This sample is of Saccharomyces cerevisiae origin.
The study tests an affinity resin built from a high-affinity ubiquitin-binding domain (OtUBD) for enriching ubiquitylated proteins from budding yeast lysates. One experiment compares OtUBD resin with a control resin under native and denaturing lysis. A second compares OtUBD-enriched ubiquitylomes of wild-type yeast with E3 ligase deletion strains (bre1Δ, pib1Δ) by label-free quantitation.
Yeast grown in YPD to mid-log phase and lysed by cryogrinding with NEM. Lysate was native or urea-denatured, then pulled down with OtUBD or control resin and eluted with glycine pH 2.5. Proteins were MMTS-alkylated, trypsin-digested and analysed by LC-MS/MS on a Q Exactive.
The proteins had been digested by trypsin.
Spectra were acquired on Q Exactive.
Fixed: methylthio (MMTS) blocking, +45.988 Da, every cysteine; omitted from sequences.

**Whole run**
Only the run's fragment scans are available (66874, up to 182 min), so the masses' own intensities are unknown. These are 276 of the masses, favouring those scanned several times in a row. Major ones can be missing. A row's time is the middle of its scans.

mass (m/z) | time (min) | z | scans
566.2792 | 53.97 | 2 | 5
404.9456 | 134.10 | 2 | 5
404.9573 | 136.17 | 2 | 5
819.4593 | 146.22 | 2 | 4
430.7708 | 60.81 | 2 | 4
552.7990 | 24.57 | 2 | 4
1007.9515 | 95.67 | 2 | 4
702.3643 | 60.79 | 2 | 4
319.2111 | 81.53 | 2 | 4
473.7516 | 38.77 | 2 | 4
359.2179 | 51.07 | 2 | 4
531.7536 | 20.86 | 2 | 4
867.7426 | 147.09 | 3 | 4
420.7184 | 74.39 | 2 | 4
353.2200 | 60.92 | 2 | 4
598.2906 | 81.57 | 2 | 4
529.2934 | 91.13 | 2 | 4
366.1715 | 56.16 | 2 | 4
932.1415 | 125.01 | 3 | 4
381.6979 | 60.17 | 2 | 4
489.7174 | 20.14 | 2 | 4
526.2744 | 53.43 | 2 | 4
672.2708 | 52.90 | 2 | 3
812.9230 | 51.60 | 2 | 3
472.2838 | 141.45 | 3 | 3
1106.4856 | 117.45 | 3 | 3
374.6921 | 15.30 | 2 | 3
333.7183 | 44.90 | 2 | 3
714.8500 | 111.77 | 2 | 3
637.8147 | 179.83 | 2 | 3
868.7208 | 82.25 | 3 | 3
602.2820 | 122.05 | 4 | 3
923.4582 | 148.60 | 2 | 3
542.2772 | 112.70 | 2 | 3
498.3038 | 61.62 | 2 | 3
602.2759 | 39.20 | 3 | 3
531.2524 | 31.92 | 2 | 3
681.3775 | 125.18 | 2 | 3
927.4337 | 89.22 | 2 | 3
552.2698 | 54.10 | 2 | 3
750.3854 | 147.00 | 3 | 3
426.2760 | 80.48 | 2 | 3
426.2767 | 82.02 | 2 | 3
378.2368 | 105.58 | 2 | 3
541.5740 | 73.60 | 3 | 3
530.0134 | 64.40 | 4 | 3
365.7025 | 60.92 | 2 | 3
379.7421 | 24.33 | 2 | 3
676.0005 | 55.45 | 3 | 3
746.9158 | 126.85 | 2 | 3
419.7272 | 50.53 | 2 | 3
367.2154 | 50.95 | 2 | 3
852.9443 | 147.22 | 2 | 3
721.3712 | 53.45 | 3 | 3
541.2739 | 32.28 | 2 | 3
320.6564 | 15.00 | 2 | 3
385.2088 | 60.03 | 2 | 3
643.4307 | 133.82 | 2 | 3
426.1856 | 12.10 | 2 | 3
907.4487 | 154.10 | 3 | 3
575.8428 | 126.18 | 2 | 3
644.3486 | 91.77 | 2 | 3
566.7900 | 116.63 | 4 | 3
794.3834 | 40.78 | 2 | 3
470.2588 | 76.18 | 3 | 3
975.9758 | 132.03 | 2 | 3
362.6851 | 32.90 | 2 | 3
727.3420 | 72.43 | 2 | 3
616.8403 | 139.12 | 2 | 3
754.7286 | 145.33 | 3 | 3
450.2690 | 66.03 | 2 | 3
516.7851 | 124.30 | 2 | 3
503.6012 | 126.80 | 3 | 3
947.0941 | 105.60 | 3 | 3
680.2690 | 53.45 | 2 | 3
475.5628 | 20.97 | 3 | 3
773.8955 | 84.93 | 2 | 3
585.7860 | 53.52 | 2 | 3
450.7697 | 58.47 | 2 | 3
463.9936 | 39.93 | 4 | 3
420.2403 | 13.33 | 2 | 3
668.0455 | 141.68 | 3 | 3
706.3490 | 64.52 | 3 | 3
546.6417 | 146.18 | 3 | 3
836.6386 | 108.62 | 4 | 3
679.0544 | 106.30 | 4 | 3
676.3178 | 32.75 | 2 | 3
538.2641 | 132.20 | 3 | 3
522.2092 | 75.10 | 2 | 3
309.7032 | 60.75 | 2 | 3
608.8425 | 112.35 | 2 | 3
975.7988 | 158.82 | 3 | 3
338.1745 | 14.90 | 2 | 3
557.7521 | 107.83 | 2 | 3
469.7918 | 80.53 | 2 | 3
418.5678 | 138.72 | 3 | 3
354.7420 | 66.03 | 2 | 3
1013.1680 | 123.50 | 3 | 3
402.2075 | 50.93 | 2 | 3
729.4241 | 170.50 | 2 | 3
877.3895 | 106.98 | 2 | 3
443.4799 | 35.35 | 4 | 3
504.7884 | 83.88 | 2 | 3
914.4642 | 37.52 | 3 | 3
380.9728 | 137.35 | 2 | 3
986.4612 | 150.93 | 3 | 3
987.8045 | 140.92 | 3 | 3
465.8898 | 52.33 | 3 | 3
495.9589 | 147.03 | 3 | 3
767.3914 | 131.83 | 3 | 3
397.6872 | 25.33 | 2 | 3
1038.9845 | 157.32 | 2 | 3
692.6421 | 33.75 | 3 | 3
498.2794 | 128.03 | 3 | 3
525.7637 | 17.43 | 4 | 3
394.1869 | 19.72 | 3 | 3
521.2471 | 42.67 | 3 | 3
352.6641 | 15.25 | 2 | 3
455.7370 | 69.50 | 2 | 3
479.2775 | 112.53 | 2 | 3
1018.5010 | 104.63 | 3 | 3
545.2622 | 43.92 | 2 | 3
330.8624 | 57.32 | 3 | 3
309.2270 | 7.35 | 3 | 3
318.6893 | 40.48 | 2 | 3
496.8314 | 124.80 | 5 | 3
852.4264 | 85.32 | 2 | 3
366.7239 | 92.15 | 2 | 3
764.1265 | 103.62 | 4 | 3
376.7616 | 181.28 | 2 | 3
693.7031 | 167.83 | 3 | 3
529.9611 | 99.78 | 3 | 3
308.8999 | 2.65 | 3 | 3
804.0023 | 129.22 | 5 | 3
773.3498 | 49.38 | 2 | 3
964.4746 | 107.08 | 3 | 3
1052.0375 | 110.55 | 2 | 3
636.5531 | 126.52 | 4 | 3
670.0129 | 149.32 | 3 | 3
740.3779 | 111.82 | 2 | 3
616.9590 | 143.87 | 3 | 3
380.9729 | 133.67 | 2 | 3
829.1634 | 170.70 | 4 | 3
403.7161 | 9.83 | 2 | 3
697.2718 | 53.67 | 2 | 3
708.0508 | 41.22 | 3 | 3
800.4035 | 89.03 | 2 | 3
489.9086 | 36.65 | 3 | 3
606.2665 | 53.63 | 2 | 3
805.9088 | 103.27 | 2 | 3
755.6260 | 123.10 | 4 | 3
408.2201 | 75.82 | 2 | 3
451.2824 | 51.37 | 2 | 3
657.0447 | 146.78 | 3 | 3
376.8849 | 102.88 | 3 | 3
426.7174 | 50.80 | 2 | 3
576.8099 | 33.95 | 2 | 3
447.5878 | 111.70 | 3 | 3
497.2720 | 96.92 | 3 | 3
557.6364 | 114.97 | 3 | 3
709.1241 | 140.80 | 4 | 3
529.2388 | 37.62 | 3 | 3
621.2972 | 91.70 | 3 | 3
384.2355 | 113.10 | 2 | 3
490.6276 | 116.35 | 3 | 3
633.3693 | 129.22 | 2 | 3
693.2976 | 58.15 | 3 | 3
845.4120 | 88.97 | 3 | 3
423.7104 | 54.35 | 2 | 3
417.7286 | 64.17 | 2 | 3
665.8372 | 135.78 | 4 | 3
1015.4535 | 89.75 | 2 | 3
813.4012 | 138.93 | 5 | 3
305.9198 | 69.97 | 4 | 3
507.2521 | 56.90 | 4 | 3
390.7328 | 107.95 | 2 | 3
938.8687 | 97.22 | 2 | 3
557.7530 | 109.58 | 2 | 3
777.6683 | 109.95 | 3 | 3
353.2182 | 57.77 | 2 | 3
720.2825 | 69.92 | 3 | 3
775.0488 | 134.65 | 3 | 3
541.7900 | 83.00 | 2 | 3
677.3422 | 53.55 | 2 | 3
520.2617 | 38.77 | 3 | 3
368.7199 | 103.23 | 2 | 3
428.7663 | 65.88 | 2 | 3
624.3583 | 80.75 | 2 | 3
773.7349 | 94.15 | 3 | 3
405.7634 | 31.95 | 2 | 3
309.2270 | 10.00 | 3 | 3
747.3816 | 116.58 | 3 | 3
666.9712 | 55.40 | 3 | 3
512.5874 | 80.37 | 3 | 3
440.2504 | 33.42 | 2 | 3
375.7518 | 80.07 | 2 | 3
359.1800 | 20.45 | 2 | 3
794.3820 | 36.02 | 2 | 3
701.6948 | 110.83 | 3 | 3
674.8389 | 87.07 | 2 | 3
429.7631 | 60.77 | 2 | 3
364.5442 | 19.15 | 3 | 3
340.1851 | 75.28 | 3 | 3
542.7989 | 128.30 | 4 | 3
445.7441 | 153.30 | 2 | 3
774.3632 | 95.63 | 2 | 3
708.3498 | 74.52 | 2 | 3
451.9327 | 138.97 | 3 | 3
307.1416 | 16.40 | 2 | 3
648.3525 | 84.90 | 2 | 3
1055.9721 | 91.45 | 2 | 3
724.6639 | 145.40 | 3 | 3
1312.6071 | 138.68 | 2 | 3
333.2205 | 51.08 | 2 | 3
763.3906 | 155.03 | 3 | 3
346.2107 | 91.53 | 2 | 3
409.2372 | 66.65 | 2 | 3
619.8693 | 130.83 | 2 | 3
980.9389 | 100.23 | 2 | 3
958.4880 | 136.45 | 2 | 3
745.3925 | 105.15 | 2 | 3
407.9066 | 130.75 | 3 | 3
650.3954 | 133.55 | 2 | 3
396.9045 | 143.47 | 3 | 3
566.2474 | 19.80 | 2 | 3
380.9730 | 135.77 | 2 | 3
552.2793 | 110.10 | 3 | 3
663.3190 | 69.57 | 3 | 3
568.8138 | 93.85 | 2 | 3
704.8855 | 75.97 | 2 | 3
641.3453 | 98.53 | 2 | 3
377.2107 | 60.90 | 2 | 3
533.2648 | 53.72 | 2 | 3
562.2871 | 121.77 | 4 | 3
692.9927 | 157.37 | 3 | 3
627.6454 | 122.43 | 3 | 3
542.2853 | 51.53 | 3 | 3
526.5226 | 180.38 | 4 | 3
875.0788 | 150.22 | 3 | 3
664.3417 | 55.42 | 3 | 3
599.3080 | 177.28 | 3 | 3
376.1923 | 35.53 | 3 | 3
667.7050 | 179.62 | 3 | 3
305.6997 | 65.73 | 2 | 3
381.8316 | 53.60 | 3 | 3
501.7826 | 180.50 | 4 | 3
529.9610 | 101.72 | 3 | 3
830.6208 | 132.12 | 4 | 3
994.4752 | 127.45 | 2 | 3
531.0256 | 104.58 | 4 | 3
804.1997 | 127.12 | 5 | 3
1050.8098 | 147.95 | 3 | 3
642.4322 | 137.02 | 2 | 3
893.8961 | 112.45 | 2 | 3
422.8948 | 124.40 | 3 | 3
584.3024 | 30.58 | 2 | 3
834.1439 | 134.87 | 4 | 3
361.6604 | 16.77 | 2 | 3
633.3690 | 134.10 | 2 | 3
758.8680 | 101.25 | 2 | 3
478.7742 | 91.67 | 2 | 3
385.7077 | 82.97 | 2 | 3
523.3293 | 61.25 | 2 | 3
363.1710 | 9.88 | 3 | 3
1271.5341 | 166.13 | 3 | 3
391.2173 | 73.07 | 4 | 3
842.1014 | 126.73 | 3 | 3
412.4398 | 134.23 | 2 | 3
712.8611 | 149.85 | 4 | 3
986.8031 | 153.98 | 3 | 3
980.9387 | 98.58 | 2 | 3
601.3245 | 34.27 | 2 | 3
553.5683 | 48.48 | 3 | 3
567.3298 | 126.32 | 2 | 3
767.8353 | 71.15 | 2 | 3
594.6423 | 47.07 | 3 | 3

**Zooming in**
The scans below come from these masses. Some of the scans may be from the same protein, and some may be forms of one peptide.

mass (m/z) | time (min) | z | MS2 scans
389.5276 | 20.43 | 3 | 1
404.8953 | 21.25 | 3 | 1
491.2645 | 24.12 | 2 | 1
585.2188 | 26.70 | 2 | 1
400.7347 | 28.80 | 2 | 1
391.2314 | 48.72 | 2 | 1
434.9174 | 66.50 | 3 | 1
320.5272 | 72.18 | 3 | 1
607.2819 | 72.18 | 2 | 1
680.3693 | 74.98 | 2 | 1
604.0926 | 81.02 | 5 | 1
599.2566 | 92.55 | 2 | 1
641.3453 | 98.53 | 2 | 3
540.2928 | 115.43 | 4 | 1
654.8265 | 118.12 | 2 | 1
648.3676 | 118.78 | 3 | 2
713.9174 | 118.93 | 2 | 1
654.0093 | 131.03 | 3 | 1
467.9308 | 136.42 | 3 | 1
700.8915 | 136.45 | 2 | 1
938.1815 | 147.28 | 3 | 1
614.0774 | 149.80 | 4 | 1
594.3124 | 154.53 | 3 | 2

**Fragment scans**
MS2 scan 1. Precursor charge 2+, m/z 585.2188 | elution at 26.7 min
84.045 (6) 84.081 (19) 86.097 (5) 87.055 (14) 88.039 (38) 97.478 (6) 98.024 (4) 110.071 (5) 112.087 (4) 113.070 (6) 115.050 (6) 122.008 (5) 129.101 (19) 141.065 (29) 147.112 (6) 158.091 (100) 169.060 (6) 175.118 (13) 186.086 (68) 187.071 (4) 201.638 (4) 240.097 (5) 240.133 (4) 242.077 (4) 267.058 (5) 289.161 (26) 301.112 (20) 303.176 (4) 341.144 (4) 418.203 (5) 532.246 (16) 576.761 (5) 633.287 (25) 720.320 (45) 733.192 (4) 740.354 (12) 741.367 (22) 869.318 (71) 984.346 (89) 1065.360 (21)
Rank 1: NADCSTNENR (confident)
Annotated peaks: 84.045 Imm-E-H2O; 87.055 a(1)+; 88.039 Imm-D; 112.087 Imm-R-NH3; 158.091 a(2)+; 169.060 b(2)-NH3+; 175.118 y(1)+; 186.086 b(2)+; 187.071 internal-AD; 289.161 y(2)+; 301.112 b(3)+; 418.203 y(3)+; 532.246 y(4)+; 633.287 y(5)+; 720.320 y(6)+; 869.318 y(7)+; 984.346 y(8)+

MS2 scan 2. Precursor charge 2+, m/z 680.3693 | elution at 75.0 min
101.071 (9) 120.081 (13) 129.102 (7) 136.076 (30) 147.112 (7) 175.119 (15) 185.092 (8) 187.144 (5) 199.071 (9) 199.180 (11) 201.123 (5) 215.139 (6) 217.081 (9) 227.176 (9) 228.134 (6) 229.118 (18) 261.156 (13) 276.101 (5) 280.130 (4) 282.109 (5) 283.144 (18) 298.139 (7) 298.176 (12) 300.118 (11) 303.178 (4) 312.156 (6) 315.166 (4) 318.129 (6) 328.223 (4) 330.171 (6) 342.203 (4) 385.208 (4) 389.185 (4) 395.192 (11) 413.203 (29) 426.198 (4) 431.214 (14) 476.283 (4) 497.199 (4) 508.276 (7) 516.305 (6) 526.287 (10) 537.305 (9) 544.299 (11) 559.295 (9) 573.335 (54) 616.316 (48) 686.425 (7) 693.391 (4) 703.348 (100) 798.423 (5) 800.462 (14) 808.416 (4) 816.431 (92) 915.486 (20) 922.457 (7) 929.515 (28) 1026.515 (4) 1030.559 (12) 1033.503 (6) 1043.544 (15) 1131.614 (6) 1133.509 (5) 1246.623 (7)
Rank 1: IDTTLLSGGQAQR (probable)
Annotated peaks: 101.071 Imm-Q; 175.119 y(1)+; 187.144 internal-TL-CO; 199.180 internal-LL-CO; 201.123 a(2)+; 215.139 internal-TL; 227.176 internal-LL; 229.118 b(2)+; 300.118 internal-DTT-H2O; 303.178 y(2)+; 312.156 b(3)-H2O+; 315.166 internal-LSGG; 318.129 internal-DTT; 328.223 internal-TLL; 330.171 b(3)+; 413.203 b(4)-H2O+; 431.214 b(4)+; 516.305 a(5)+; 526.287 b(5)-H2O+; 544.299 b(5)+; 559.295 y(5)+; 616.316 y(6)+; 703.348 y(7)+; 798.423 y(8)-H2O+; 816.431 y(8)+; 929.515 y(9)+; 1030.559 y(10)+; 1131.614 y(11)+
Probably co-isolated: ESVQDNLPSTIR (2+), giving 217.081 b(2)+; 476.283 y(4)+; 573.335 y(5)+; 686.425 y(6)+; 800.462 y(7)+; 915.486 y(8)+; 1043.544 y(9)+

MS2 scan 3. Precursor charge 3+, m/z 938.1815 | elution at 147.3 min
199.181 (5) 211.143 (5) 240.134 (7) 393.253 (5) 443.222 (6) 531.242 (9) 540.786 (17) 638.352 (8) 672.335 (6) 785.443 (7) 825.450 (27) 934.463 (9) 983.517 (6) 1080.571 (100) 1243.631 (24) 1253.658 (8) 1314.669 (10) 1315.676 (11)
Rank 1: EKKPIVSIQNLTFAYPSAPTAFVYK (possible)
Annotated peaks: 211.143 internal-PI; 240.134 b(2)-H2O+; 443.222 internal-SIQN; 540.786 y(10)++; 785.443 b(14)++; 825.450 y(7)+; 983.517 y(9)+; 1080.571 y(10)+; 1243.631 y(11)+; 1314.669 y(12)+; 1315.676 y(12)+ isotope

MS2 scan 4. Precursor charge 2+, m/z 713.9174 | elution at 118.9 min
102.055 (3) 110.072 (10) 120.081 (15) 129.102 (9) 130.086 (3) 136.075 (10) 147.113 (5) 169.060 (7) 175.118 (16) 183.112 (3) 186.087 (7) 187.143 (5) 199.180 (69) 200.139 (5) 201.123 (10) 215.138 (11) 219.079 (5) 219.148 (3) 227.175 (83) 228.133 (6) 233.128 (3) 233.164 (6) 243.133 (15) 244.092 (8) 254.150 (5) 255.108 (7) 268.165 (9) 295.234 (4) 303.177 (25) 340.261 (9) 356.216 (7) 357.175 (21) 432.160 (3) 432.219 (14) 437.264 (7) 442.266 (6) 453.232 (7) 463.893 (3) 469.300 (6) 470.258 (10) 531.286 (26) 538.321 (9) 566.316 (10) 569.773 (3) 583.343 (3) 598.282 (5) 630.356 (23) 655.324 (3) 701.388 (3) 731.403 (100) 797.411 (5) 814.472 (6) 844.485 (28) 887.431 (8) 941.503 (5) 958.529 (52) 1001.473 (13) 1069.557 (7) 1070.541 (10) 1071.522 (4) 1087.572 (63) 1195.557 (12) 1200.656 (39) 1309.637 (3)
Rank 1: LLIENITVVEQR (confident)
Annotated peaks: 102.055 Imm-E; 175.118 y(1)+; 183.112 internal-TV-H2O; 187.143 internal-IT-CO; 199.180 a(2)+; 200.139 internal-NI-CO; 201.123 internal-TV; 215.138 internal-IT; 227.175 b(2)+; 228.133 internal-NI; 243.133 internal-IE; 244.092 internal-EN; 303.177 y(2)+; 340.261 b(3)+; 356.216 internal-LIE; 357.175 internal-IEN; 432.219 y(3)+; 469.300 b(4)+; 470.258 internal-LIEN; 531.286 y(4)+; 566.316 b(5)-NH3+; 583.343 b(5)+; 630.356 y(5)+; 731.403 y(6)+; 844.485 y(7)+; 941.503 y(8)-NH3+; 958.529 y(8)+; 1069.557 y(9)-H2O+; 1070.541 y(9)-NH3+; 1087.572 y(9)+; 1200.656 y(10)+

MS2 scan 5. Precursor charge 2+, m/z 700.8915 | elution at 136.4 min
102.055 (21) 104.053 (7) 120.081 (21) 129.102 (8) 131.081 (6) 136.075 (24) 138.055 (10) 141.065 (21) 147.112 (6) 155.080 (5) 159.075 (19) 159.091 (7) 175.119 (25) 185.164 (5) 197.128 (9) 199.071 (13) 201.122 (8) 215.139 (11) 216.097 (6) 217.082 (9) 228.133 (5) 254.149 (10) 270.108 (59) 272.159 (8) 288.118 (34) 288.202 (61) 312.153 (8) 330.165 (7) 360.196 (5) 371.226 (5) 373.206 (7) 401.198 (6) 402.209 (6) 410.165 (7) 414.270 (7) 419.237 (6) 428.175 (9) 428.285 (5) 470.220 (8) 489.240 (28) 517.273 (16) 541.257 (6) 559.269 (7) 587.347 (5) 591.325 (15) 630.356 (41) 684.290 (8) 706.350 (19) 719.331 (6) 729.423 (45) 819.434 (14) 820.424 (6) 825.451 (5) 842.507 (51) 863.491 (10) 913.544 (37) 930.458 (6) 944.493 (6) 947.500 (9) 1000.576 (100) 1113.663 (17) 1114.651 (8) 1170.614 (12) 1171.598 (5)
Rank 1: ASEISALVLNDLR (confident)
Annotated peaks: 102.055 Imm-E; 131.081 a(2)+; 141.065 b(2)-H2O+; 159.075 b(2)+; 175.119 y(1)+; 199.071 internal-SE-H2O; 201.122 internal-IS; 217.082 internal-SE; 228.133 internal-LN; 254.149 internal-ISA-H2O; 270.108 b(3)-H2O+; 272.159 internal-ISA; 288.118 b(3)+; 288.202 y(2)+; 312.153 internal-SEI-H2O; 330.165 internal-SEI; 371.226 internal-SALV; 373.206 a(4)+; 401.198 b(4)+; 470.220 b(5)-H2O+; 517.273 y(4)+; 541.257 b(6)-H2O+; 559.269 b(6)+; 630.356 y(5)+; 729.423 y(6)+; 842.507 y(7)+; 913.544 y(8)+; 1000.576 y(9)+; 1113.663 y(10)+

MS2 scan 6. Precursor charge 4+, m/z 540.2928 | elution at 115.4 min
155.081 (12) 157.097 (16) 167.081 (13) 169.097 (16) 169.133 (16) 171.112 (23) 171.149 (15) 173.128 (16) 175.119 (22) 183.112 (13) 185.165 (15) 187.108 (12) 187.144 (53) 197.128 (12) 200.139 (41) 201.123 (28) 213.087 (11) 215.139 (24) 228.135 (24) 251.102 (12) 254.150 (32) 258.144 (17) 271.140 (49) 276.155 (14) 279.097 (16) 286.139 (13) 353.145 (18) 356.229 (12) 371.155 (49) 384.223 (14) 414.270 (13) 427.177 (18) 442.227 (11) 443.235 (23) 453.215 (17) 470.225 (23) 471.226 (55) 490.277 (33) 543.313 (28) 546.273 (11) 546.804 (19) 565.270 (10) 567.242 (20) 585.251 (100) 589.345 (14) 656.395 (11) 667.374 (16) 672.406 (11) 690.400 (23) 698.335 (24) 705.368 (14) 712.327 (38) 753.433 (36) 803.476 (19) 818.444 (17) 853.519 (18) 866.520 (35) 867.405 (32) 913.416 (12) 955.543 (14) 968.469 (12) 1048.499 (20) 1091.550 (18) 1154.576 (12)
Rank 1: GAYKEYIAGIHEGLLGPIEK (probable)
Annotated peaks: 258.144 y(2)-H2O+; 276.155 y(2)+; 543.313 y(5)+; 546.804 y(10)++; 656.395 y(6)+; 667.374 y(13)++; 712.327 b(6)+; 955.543 y(9)+

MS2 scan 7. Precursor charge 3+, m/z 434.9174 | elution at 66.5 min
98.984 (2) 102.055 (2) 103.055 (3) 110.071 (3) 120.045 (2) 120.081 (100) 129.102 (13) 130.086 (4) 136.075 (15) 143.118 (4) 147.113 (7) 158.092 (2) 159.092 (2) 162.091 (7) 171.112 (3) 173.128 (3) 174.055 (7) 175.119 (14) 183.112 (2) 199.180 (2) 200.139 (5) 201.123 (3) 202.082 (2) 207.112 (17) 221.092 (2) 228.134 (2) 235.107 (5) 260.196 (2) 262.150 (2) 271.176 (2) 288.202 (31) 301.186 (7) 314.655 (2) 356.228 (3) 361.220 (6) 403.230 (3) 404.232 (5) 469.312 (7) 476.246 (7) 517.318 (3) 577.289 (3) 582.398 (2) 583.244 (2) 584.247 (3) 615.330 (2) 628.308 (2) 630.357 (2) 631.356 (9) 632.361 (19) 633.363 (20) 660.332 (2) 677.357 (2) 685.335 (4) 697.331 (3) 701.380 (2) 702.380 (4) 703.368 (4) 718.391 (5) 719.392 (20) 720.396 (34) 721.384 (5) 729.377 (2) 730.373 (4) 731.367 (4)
Rank 1: KNILLGSTDSVR (probable)
Annotated peaks: 158.092 y(1)-NH3+; 175.119 y(1)+; 356.228 b(3)+; 361.220 y(3)+; 469.312 b(4)+; 476.246 y(4)+; 577.289 y(5)+; 582.398 b(5)+

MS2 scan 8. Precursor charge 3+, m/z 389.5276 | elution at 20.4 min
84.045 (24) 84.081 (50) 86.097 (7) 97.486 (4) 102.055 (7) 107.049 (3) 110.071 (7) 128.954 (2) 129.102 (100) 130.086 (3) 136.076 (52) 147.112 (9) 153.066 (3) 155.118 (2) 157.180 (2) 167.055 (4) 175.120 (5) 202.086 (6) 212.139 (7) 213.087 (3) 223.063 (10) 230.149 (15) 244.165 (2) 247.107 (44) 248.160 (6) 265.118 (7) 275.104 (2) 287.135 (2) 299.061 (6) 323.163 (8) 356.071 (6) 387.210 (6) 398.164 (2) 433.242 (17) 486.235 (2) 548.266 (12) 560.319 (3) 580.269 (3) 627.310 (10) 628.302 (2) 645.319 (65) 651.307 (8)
Rank 1: EYTKPDGQTK (confident)
Annotated peaks: 84.045 Imm-E-H2O; 84.081 Imm-K-NH3; 102.055 a(1)+; 129.102 y(1)-H2O+; 130.086 y(1)-NH3+; 136.076 Imm-Y; 147.112 y(1)+; 213.087 internal-PD; 230.149 y(2)-H2O+; 248.160 y(2)+; 265.118 a(2)+; 275.104 b(2)-H2O+; 287.135 internal-GQT; 323.163 y(6)++; 387.210 y(7)++; 398.164 internal-PDGQ; 433.242 y(4)+; 548.266 y(5)+; 627.310 y(6)-H2O+; 645.319 y(6)+

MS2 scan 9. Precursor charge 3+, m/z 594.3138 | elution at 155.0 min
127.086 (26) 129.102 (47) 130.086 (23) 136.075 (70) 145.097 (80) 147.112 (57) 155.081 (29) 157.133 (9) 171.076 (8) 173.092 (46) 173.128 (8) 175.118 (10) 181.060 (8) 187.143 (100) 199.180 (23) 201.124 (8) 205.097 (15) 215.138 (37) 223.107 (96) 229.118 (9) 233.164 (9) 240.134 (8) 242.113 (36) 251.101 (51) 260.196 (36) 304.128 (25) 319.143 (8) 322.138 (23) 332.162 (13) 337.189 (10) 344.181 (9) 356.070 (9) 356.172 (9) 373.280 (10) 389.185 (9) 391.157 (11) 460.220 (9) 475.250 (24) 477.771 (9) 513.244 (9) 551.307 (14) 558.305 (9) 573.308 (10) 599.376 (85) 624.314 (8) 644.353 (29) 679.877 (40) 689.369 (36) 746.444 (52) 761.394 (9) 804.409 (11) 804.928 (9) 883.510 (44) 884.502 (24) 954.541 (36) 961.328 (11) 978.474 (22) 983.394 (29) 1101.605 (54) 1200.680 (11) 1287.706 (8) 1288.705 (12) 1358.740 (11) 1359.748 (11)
Rank 1: ATSYASVFAHFPELLK (confident)
Annotated peaks: 129.102 y(1)-H2O+; 130.086 y(1)-NH3+; 136.075 Imm-Y; 145.097 a(2)+; 147.112 y(1)+; 155.081 b(2)-H2O+; 173.092 b(2)+; 187.143 y(3)++; 223.107 internal-SY-CO; 242.113 b(3)-H2O+; 251.101 internal-SY; 260.196 y(2)+; 304.128 internal-SYA-H2O; 322.138 internal-SYA; 356.172 internal-FAH; 373.280 y(3)+; 477.771 y(8)++; 551.307 y(9)++; 599.376 y(5)+; 644.353 y(11)++; 679.877 y(12)++; 746.444 y(6)+; 804.928 y(14)++; 883.510 y(7)+; 954.541 y(8)+; 1101.605 y(9)+; 1200.680 y(10)+; 1287.706 y(11)+; 1288.705 y(11)+ isotope; 1358.740 y(12)+; 1359.748 y(12)+ isotope

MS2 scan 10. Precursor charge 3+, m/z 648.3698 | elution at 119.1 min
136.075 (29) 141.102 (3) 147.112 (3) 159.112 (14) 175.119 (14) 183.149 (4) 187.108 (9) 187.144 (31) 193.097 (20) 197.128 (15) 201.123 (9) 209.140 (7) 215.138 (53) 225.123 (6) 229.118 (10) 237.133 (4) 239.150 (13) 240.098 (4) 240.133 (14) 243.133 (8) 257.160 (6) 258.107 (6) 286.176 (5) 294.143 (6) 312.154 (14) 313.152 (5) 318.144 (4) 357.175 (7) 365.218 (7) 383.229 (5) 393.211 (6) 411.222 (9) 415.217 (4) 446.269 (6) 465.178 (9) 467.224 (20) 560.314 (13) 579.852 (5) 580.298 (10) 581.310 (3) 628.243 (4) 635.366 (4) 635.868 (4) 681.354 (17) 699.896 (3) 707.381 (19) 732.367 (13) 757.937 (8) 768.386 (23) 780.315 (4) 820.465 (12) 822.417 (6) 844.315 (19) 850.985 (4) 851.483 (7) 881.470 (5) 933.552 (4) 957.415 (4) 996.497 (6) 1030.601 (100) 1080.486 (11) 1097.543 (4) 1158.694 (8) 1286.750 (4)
Rank 1: EISVVEQKPLLFNGTIR (confident)
Annotated peaks: 159.112 internal-SV-CO; 175.119 y(1)+; 187.108 internal-SV; 201.123 internal-IS; 215.138 a(2)+; 225.123 b(2)-H2O+; 229.118 internal-VE; 240.098 internal-EQ-H2O; 243.133 b(2)+; 257.160 internal-QK; 258.107 internal-EQ; 286.176 internal-SVV; 312.154 b(3)-H2O+; 357.175 internal-VEQ; 411.222 b(4)-H2O+; 415.217 internal-SVVE; 446.269 y(4)+; 560.314 y(5)+; 579.852 y(10)++; 635.366 y(11)-NH3++; 635.868 y(11)-NH3++ isotope; 707.381 y(6)+; 757.937 y(13)++; 820.465 y(7)+; 850.985 y(15)++; 851.483 y(15)++ isotope; 933.552 y(8)+; 1030.601 y(9)+; 1158.694 y(10)+; 1286.750 y(11)+

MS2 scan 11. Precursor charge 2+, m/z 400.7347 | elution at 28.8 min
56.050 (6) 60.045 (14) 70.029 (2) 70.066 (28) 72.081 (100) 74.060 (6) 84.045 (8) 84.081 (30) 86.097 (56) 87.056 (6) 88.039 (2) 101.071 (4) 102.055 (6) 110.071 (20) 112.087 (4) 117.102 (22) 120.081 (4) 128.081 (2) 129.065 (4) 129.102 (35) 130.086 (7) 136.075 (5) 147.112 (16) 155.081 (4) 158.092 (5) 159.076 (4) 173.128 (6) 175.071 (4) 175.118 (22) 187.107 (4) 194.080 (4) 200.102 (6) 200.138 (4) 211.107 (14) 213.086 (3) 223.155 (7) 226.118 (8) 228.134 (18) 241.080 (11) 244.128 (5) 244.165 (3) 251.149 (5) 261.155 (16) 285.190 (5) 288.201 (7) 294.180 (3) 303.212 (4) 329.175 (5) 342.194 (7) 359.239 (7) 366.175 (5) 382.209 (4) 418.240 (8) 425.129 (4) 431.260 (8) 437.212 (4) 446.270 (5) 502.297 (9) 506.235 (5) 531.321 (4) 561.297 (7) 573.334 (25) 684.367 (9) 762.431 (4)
Rank 1: VQAAGLNK (confident)
Annotated peaks: 72.081 Imm-V; 84.045 Imm-Q-NH3; 84.081 Imm-K-NH3; 86.097 Imm-L/I; 87.056 Imm-N; 101.071 Imm-Q; 129.065 internal-AG; 129.102 y(1)-H2O+; 130.086 y(1)-NH3+; 147.112 y(1)+; 200.102 internal-QA; 200.138 a(2)+; 211.107 b(2)-NH3+; 228.134 b(2)+; 244.128 y(2)-NH3+; 261.155 y(2)+; 431.260 y(4)+; 502.297 y(5)+; 573.334 y(6)+; 684.367 y(7)-NH3+

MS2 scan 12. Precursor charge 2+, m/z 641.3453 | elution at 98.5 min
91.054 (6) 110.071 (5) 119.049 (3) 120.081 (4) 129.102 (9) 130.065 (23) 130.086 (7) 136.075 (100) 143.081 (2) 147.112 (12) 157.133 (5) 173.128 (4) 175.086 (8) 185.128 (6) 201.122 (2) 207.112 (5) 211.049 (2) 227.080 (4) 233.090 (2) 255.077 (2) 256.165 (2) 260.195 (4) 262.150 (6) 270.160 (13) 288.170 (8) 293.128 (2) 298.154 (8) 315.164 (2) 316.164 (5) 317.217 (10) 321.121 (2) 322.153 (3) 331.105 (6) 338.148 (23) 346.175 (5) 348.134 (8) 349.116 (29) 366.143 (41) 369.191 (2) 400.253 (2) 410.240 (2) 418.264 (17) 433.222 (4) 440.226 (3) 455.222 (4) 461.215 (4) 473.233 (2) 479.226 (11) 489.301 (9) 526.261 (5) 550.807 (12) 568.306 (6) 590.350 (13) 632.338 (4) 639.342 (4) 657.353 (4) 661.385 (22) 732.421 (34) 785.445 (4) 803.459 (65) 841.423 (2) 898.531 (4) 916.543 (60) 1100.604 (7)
Rank 1: no confident match

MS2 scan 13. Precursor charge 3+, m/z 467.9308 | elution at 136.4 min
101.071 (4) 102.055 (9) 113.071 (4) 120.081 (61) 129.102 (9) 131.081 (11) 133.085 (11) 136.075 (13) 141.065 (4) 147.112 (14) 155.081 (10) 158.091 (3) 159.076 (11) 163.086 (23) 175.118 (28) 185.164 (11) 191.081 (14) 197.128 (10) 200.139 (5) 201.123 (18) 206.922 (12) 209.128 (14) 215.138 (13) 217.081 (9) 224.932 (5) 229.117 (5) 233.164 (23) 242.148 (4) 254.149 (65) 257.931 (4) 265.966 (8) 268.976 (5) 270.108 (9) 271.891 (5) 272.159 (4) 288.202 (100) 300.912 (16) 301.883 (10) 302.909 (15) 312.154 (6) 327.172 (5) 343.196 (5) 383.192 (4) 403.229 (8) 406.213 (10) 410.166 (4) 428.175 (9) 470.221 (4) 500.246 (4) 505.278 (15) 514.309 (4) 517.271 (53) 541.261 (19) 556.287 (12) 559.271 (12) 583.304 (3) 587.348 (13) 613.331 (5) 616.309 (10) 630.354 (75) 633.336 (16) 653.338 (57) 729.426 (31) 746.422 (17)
Rank 1: ASEISALVLNDLR isolated at M+1 (confident)
Annotated peaks: 102.055 Imm-E; 131.081 a(2)+; 141.065 b(2)-H2O+; 158.091 y(1)-NH3+; 159.076 b(2)+; 175.118 y(1)+; 254.149 internal-ISA-H2O; 270.108 b(3)-H2O+; 272.159 internal-ISA; 288.202 y(2)+; 383.192 b(4)-H2O+; 403.229 y(3)+; 470.221 b(5)-H2O+; 500.246 y(4)-NH3+; 517.271 y(4)+; 541.261 b(6)-H2O+; 559.271 b(6)+; 613.331 y(5)-NH3+; 630.354 y(5)+; 729.426 y(6)+

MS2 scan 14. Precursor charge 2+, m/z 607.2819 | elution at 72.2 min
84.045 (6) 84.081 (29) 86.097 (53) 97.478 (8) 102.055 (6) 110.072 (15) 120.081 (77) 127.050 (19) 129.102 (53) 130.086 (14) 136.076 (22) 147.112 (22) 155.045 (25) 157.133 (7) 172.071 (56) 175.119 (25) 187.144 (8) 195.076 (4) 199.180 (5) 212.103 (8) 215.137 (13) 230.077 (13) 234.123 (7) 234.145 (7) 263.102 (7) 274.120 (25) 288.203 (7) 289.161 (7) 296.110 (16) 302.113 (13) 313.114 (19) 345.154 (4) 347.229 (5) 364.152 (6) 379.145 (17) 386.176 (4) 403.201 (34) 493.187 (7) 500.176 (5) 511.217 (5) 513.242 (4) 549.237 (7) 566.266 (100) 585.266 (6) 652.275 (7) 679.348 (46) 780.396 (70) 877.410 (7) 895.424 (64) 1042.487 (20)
Rank 1: GNFDTLYNNR (confident)
Annotated peaks: 86.097 Imm-L/I; 120.081 Imm-F; 136.076 Imm-Y; 155.045 b(2)-NH3+; 172.071 b(2)+; 175.119 y(1)+; 187.144 internal-TL-CO; 215.137 internal-TL; 263.102 internal-FD; 289.161 y(2)+; 302.113 b(3)-NH3+; 364.152 internal-FDT; 386.176 y(3)-NH3+; 403.201 y(3)+; 549.237 y(4)-NH3+; 566.266 y(4)+; 679.348 y(5)+; 780.396 y(6)+; 877.410 y(7)-H2O+; 895.424 y(7)+; 1042.487 y(8)+

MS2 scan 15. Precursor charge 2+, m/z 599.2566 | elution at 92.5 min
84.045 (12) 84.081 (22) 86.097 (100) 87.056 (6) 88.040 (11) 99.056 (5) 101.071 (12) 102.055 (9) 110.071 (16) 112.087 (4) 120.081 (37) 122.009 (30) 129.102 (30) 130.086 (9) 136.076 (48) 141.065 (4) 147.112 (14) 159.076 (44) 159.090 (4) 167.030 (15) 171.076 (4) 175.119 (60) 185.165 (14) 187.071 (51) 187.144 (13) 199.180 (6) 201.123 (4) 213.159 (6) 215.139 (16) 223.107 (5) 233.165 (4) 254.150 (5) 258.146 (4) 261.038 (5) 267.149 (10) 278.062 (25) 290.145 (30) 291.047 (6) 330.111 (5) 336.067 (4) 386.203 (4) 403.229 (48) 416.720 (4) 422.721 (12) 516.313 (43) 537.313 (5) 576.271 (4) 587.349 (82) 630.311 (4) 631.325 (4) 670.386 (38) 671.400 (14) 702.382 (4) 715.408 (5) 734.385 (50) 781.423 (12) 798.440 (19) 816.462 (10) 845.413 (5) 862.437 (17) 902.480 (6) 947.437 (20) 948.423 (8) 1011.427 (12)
Rank 1: DACQM[Oxidation]ALLDR (confident)
Annotated peaks: 84.045 Imm-Q-NH3; 86.097 Imm-L/I; 88.040 a(1)+; 101.071 Imm-Q; 112.087 Imm-R-NH3; 159.076 a(2)+; 175.119 y(1)+; 187.071 b(2)+; 278.062 internal-CQ; 290.145 y(2)+; 336.067 b(3)+; 386.203 y(3)-NH3+; 403.229 y(3)+; 422.721 y(7)-H2O++; 516.313 y(4)+; 587.349 y(5)+; 670.386 y(6)-CH4SO+; 734.385 y(6)+; 798.440 y(7)-CH4SO+; 845.413 y(7)-NH3+; 862.437 y(7)+; 947.437 y(8)-CH4SO+

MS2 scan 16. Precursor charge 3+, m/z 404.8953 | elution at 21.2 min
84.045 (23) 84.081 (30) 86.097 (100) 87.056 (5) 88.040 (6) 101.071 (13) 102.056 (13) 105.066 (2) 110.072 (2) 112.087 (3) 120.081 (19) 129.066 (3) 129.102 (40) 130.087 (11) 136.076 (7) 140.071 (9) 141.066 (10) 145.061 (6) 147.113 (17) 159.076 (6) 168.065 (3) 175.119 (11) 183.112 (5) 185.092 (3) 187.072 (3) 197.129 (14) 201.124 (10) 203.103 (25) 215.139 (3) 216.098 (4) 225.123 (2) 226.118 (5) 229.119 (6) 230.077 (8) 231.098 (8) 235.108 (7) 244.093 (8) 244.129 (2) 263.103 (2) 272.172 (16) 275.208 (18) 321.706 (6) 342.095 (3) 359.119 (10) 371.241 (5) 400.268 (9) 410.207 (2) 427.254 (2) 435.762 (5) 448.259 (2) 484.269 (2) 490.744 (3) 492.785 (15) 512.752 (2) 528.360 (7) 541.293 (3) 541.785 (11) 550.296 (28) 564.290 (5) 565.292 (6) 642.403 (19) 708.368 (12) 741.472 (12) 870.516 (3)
Rank 1: IDNEVNKKPR (confident)
Annotated peaks: 84.045 Imm-E-H2O; 84.081 Imm-K-NH3; 86.097 Imm-L/I; 87.056 Imm-N; 88.040 Imm-D; 102.056 Imm-E; 112.087 Imm-R-NH3; 175.119 y(1)+; 201.124 a(2)+; 216.098 internal-NE-CO; 229.119 b(2)+; 230.077 internal-DN; 244.093 internal-NE; 272.172 y(2)+; 321.706 y(5)++; 359.119 internal-DNE; 371.241 y(6)++; 400.268 y(3)+; 427.254 y(7)-NH3++; 435.762 y(7)++; 484.269 y(8)-NH3++; 492.785 y(8)++; 528.360 y(4)+; 541.293 y(9)-H2O++; 541.785 y(9)-NH3++; 550.296 y(9)++; 642.403 y(5)+; 741.472 y(6)+; 870.516 y(7)+

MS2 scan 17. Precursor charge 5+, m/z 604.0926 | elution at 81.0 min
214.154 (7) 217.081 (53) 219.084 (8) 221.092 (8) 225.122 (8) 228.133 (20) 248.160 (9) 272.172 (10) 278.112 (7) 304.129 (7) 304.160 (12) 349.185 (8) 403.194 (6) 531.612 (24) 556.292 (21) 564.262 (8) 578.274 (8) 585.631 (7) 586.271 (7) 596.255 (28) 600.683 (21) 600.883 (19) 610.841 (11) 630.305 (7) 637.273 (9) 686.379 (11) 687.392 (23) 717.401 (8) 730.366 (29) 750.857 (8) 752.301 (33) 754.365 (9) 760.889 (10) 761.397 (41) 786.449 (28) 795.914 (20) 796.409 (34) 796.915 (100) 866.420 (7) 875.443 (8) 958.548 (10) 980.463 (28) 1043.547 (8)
Rank 1: unidentified

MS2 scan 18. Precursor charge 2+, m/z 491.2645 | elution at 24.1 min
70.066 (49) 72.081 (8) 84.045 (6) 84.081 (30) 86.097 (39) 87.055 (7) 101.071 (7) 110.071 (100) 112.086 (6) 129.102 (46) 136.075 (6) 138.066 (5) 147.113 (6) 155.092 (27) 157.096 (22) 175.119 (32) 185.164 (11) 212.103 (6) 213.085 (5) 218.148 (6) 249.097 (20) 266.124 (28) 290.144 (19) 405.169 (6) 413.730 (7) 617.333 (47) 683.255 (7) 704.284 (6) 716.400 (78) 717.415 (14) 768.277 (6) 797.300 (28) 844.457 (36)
Rank 1: HQVGAINSR (confident)
Annotated peaks: 72.081 Imm-V; 84.045 Imm-Q-NH3; 86.097 Imm-L/I; 87.055 Imm-N; 101.071 Imm-Q; 110.071 Imm-H; 112.086 Imm-R-NH3; 129.102 internal-VG-CO; 157.096 internal-VG; 175.119 y(1)+; 249.097 b(2)-NH3+; 266.124 b(2)+; 413.730 y(8)-H2O++; 617.333 y(6)+; 716.400 y(7)+; 844.457 y(8)+

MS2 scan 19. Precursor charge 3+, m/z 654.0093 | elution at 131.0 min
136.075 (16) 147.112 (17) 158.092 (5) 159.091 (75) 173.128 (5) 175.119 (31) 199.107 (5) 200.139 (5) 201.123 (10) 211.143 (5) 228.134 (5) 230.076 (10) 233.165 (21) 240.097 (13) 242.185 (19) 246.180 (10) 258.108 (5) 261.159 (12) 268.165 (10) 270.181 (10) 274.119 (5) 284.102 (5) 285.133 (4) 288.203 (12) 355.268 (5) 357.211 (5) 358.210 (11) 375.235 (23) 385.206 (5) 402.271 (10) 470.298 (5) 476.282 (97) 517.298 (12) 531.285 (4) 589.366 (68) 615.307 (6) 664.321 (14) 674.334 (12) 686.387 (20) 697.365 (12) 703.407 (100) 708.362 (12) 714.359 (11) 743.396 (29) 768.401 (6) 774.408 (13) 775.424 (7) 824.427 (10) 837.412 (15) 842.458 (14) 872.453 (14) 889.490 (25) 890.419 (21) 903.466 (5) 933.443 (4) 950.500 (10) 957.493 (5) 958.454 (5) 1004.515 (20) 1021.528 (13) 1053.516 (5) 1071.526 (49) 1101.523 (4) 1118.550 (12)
Rank 1: IKIDGTDVNDWNLTSLR (confident)
Annotated peaks: 158.092 y(1)-NH3+; 159.091 Imm-W; 173.128 internal-SL-CO; 175.119 y(1)+; 200.139 internal-NL-CO; 201.123 internal-SL; 228.134 internal-NL; 230.076 internal-ND; 242.185 b(2)+; 288.203 y(2)+; 355.268 b(3)+; 357.211 internal-KID; 358.210 y(3)-NH3+; 375.235 y(3)+; 470.298 b(4)+; 476.282 y(4)+; 589.366 y(5)+; 686.387 y(6)-NH3+; 703.407 y(6)+; 743.396 b(7)+; 842.458 b(8)+; 872.453 y(7)-NH3+; 889.490 y(7)+; 1004.515 y(8)+; 1053.516 b(10)-H2O+; 1071.526 b(10)+; 1101.523 y(9)-NH3+; 1118.550 y(9)+

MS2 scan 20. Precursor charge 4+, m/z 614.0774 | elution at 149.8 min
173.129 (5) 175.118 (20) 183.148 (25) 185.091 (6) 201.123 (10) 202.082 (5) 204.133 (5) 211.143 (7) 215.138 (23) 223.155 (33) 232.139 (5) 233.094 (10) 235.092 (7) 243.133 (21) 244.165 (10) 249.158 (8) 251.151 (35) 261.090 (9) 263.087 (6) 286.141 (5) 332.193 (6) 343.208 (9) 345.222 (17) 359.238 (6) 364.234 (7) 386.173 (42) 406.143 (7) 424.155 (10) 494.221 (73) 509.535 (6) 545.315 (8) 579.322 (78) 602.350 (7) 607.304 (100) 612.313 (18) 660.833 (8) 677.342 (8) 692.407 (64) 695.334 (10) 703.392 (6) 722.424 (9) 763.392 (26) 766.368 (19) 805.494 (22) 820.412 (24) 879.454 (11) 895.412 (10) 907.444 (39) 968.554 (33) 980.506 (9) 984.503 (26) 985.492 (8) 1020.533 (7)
Rank 1: HIISEDALTKDPILSGGVICLGR (confident)
Annotated peaks: 173.129 internal-IS-CO; 175.118 y(1)+; 183.148 internal-PI-CO; 201.123 internal-IS; 202.082 internal-SGG; 211.143 internal-PI; 215.138 internal-LT; 223.155 a(2)+; 232.139 y(2)+; 235.092 internal-IC-CO; 251.151 b(2)+; 263.087 internal-IC; 345.222 y(3)+; 364.234 b(3)+; 494.221 y(4)+; 607.304 y(5)+; 612.313 b(11)++; 660.833 b(12)++; 695.334 b(6)+; 763.392 y(7)+; 766.368 b(7)+; 820.412 y(8)+; 879.454 b(8)+; 907.444 y(9)+; 980.506 b(9)+; 1020.533 y(10)+

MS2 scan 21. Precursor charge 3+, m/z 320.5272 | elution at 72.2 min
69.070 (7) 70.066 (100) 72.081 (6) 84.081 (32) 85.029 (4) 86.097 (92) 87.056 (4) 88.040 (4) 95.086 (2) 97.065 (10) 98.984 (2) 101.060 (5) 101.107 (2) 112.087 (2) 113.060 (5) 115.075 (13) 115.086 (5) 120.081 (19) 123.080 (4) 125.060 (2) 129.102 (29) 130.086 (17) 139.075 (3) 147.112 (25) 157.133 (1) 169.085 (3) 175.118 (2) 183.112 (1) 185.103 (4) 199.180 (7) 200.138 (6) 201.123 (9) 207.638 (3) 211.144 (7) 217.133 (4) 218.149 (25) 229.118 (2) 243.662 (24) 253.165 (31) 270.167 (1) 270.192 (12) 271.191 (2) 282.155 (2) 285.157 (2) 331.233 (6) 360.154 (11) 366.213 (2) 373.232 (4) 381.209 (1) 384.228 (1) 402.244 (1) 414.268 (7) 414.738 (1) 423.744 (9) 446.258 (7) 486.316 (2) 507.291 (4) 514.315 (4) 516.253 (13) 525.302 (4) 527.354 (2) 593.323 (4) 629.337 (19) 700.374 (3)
Rank 1: IRPFDIAK (confident)
Annotated peaks: 70.066 Imm-P; 84.081 Imm-K-NH3; 86.097 Imm-L/I; 88.040 Imm-D; 101.107 Imm-K; 112.087 Imm-R-NH3; 120.081 Imm-F; 129.102 y(1)-H2O+; 130.086 y(1)-NH3+; 147.112 y(1)+; 175.118 b(3)-H2O++; 200.138 y(2)-H2O+; 201.123 y(2)-NH3+; 218.149 y(2)+; 229.118 internal-DI; 253.165 b(2)-NH3+; 270.192 b(2)+; 331.233 y(3)+; 360.154 internal-PFD; 414.738 y(7)-H2O++; 423.744 y(7)++; 446.258 y(4)+; 486.316 a(4)+; 514.315 b(4)+; 516.253 internal-RPFD; 593.323 y(5)+; 629.337 b(5)+

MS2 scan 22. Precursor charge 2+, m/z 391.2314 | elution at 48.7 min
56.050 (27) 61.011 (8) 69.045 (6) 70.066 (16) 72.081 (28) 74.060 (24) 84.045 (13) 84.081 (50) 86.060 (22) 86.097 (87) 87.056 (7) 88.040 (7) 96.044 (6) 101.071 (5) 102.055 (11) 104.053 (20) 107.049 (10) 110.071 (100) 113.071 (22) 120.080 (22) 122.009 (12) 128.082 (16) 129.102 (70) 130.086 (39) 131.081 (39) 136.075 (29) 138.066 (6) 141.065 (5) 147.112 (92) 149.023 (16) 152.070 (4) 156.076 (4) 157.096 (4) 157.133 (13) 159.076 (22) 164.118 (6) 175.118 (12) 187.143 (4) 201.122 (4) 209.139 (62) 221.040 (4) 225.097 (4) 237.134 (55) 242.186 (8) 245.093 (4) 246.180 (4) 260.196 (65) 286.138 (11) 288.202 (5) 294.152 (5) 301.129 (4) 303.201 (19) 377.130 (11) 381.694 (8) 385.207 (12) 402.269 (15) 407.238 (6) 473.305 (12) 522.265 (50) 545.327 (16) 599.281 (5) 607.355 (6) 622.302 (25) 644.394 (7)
Rank 1: HVGLDIK (confident)
Annotated peaks: 72.081 Imm-V; 84.081 Imm-K-NH3; 86.097 Imm-L/I; 88.040 Imm-D; 110.071 Imm-H; 129.102 y(1)-H2O+; 130.086 y(1)-NH3+; 147.112 y(1)+; 157.096 internal-VG; 209.139 a(2)+; 237.134 b(2)+; 242.186 y(2)-H2O+; 260.196 y(2)+; 286.138 internal-GLD; 294.152 b(3)+; 385.207 internal-VGLD; 407.238 b(4)+; 522.265 b(5)+; 545.327 y(5)+; 644.394 y(6)+
Probably co-isolated: GTCAVGVK (2+), giving 159.076 b(2)+; 246.180 y(2)+; 303.201 y(3)+; 402.269 y(4)+; 473.305 y(5)+; 622.302 y(6)+

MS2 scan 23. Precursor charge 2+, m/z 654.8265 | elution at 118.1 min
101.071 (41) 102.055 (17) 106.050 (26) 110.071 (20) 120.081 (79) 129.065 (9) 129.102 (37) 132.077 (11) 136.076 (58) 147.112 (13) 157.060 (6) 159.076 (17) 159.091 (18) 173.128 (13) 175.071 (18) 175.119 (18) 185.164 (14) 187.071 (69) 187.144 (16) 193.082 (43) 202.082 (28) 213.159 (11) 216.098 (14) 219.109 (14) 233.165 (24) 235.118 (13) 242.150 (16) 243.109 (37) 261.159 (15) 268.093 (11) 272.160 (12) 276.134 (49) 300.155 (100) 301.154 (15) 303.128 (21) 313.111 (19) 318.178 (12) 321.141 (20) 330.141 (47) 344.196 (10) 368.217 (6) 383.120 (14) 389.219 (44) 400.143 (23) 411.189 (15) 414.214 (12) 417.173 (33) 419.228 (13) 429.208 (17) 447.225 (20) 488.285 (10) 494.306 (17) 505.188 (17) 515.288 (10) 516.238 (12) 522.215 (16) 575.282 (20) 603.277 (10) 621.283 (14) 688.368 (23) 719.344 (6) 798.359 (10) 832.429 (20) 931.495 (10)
Rank 1: GELFQIVSNQSS (confident)
Annotated peaks: 101.071 Imm-Q; 102.055 Imm-E; 106.050 y(1)+; 120.081 Imm-F; 159.076 a(2)+; 175.071 y(2)-H2O+; 185.164 internal-IV-CO; 187.071 b(2)+; 193.082 y(2)+; 202.082 internal-SN; 213.159 internal-IV; 216.098 internal-QS; 233.165 internal-LF-CO; 242.150 internal-QI; 243.109 internal-NQ; 261.159 internal-LF; 272.160 a(3)+; 276.134 internal-FQ; 300.155 b(3)+; 303.128 y(3)-H2O+; 321.141 y(3)+; 330.141 internal-SNQ; 389.219 internal-LFQ; 417.173 y(4)-H2O+; 419.228 a(4)+; 429.208 internal-VSNQ; 447.225 b(4)+; 488.285 internal-FQIV; 505.188 y(5)-NH3+; 522.215 y(5)+; 575.282 b(5)+; 603.277 y(6)-H2O+; 621.283 y(6)+; 688.368 b(6)+

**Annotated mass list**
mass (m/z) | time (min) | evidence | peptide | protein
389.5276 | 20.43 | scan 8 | EYTKPDGQTK | AQR1
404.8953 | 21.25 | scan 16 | IDNEVNKKPR | BMT6
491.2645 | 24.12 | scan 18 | HQVGAINSR | RIF1
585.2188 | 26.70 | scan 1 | NADCSTNENR | STE6
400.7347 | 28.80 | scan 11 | VQAAGLNK | MRS4
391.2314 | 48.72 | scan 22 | HVGLDIK | IDH1
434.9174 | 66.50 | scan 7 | KNILLGSTDSVR | STE6
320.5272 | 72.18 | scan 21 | IRPFDIAK | TIM54
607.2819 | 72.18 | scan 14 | GNFDTLYNNR | STE6
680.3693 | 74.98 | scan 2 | IDTTLLSGGQAQR | STE6
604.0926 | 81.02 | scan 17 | unassigned | -
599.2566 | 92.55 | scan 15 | DACQM[Oxidation]ALLDR | STE6
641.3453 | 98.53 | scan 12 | unassigned | -
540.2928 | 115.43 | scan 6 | GAYKEYIAGIHEGLLGPIEK | TIM54
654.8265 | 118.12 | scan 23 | GELFQIVSNQSS | STE6
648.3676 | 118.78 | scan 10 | EISVVEQKPLLFNGTIR | STE6
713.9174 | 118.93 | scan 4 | LLIENITVVEQR | STE6
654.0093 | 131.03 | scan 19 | IKIDGTDVNDWNLTSLR | STE6
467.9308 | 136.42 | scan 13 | ASEISALVLNDLR isolated at M+1 | STE6
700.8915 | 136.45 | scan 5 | ASEISALVLNDLR | STE6
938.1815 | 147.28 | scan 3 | EKKPIVSIQNLTFAYPSAPTAFVYK (uncertain) | STE6, if the peptide is right
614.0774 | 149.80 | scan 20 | HIISEDALTKDPILSGGVICLGR | TIM54
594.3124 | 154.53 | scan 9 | ATSYASVFAHFPELLK | BMT6

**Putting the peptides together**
- Scans 1, 2, 4, 5, 7, 10, 13, 14, 15, 19 and 23: 10 peptides of Alpha-factor-transporting ATPase (STE6, P12866). These scans cover residues 430-441, 451-472, 477-486, 818-830, 1111-1127, 1129-1145, 1185-1197 and 1269-1290 of its 1290 residues. Scan 3 may belong here too.
- Scans 6, 20 and 21: 3 peptides of Mitochondrial import inner membrane translocase subunit TIM54 (TIM54, P47045). These scans cover residues 223-265 and 415-422 of its 478 residues.
- Scans 9 and 16: 2 peptides of 25S rRNA (uridine(2843)-N(3))-methyltransferase (BMT6, Q12291). These scans cover residues 118-133 and 180-189 of its 365 residues.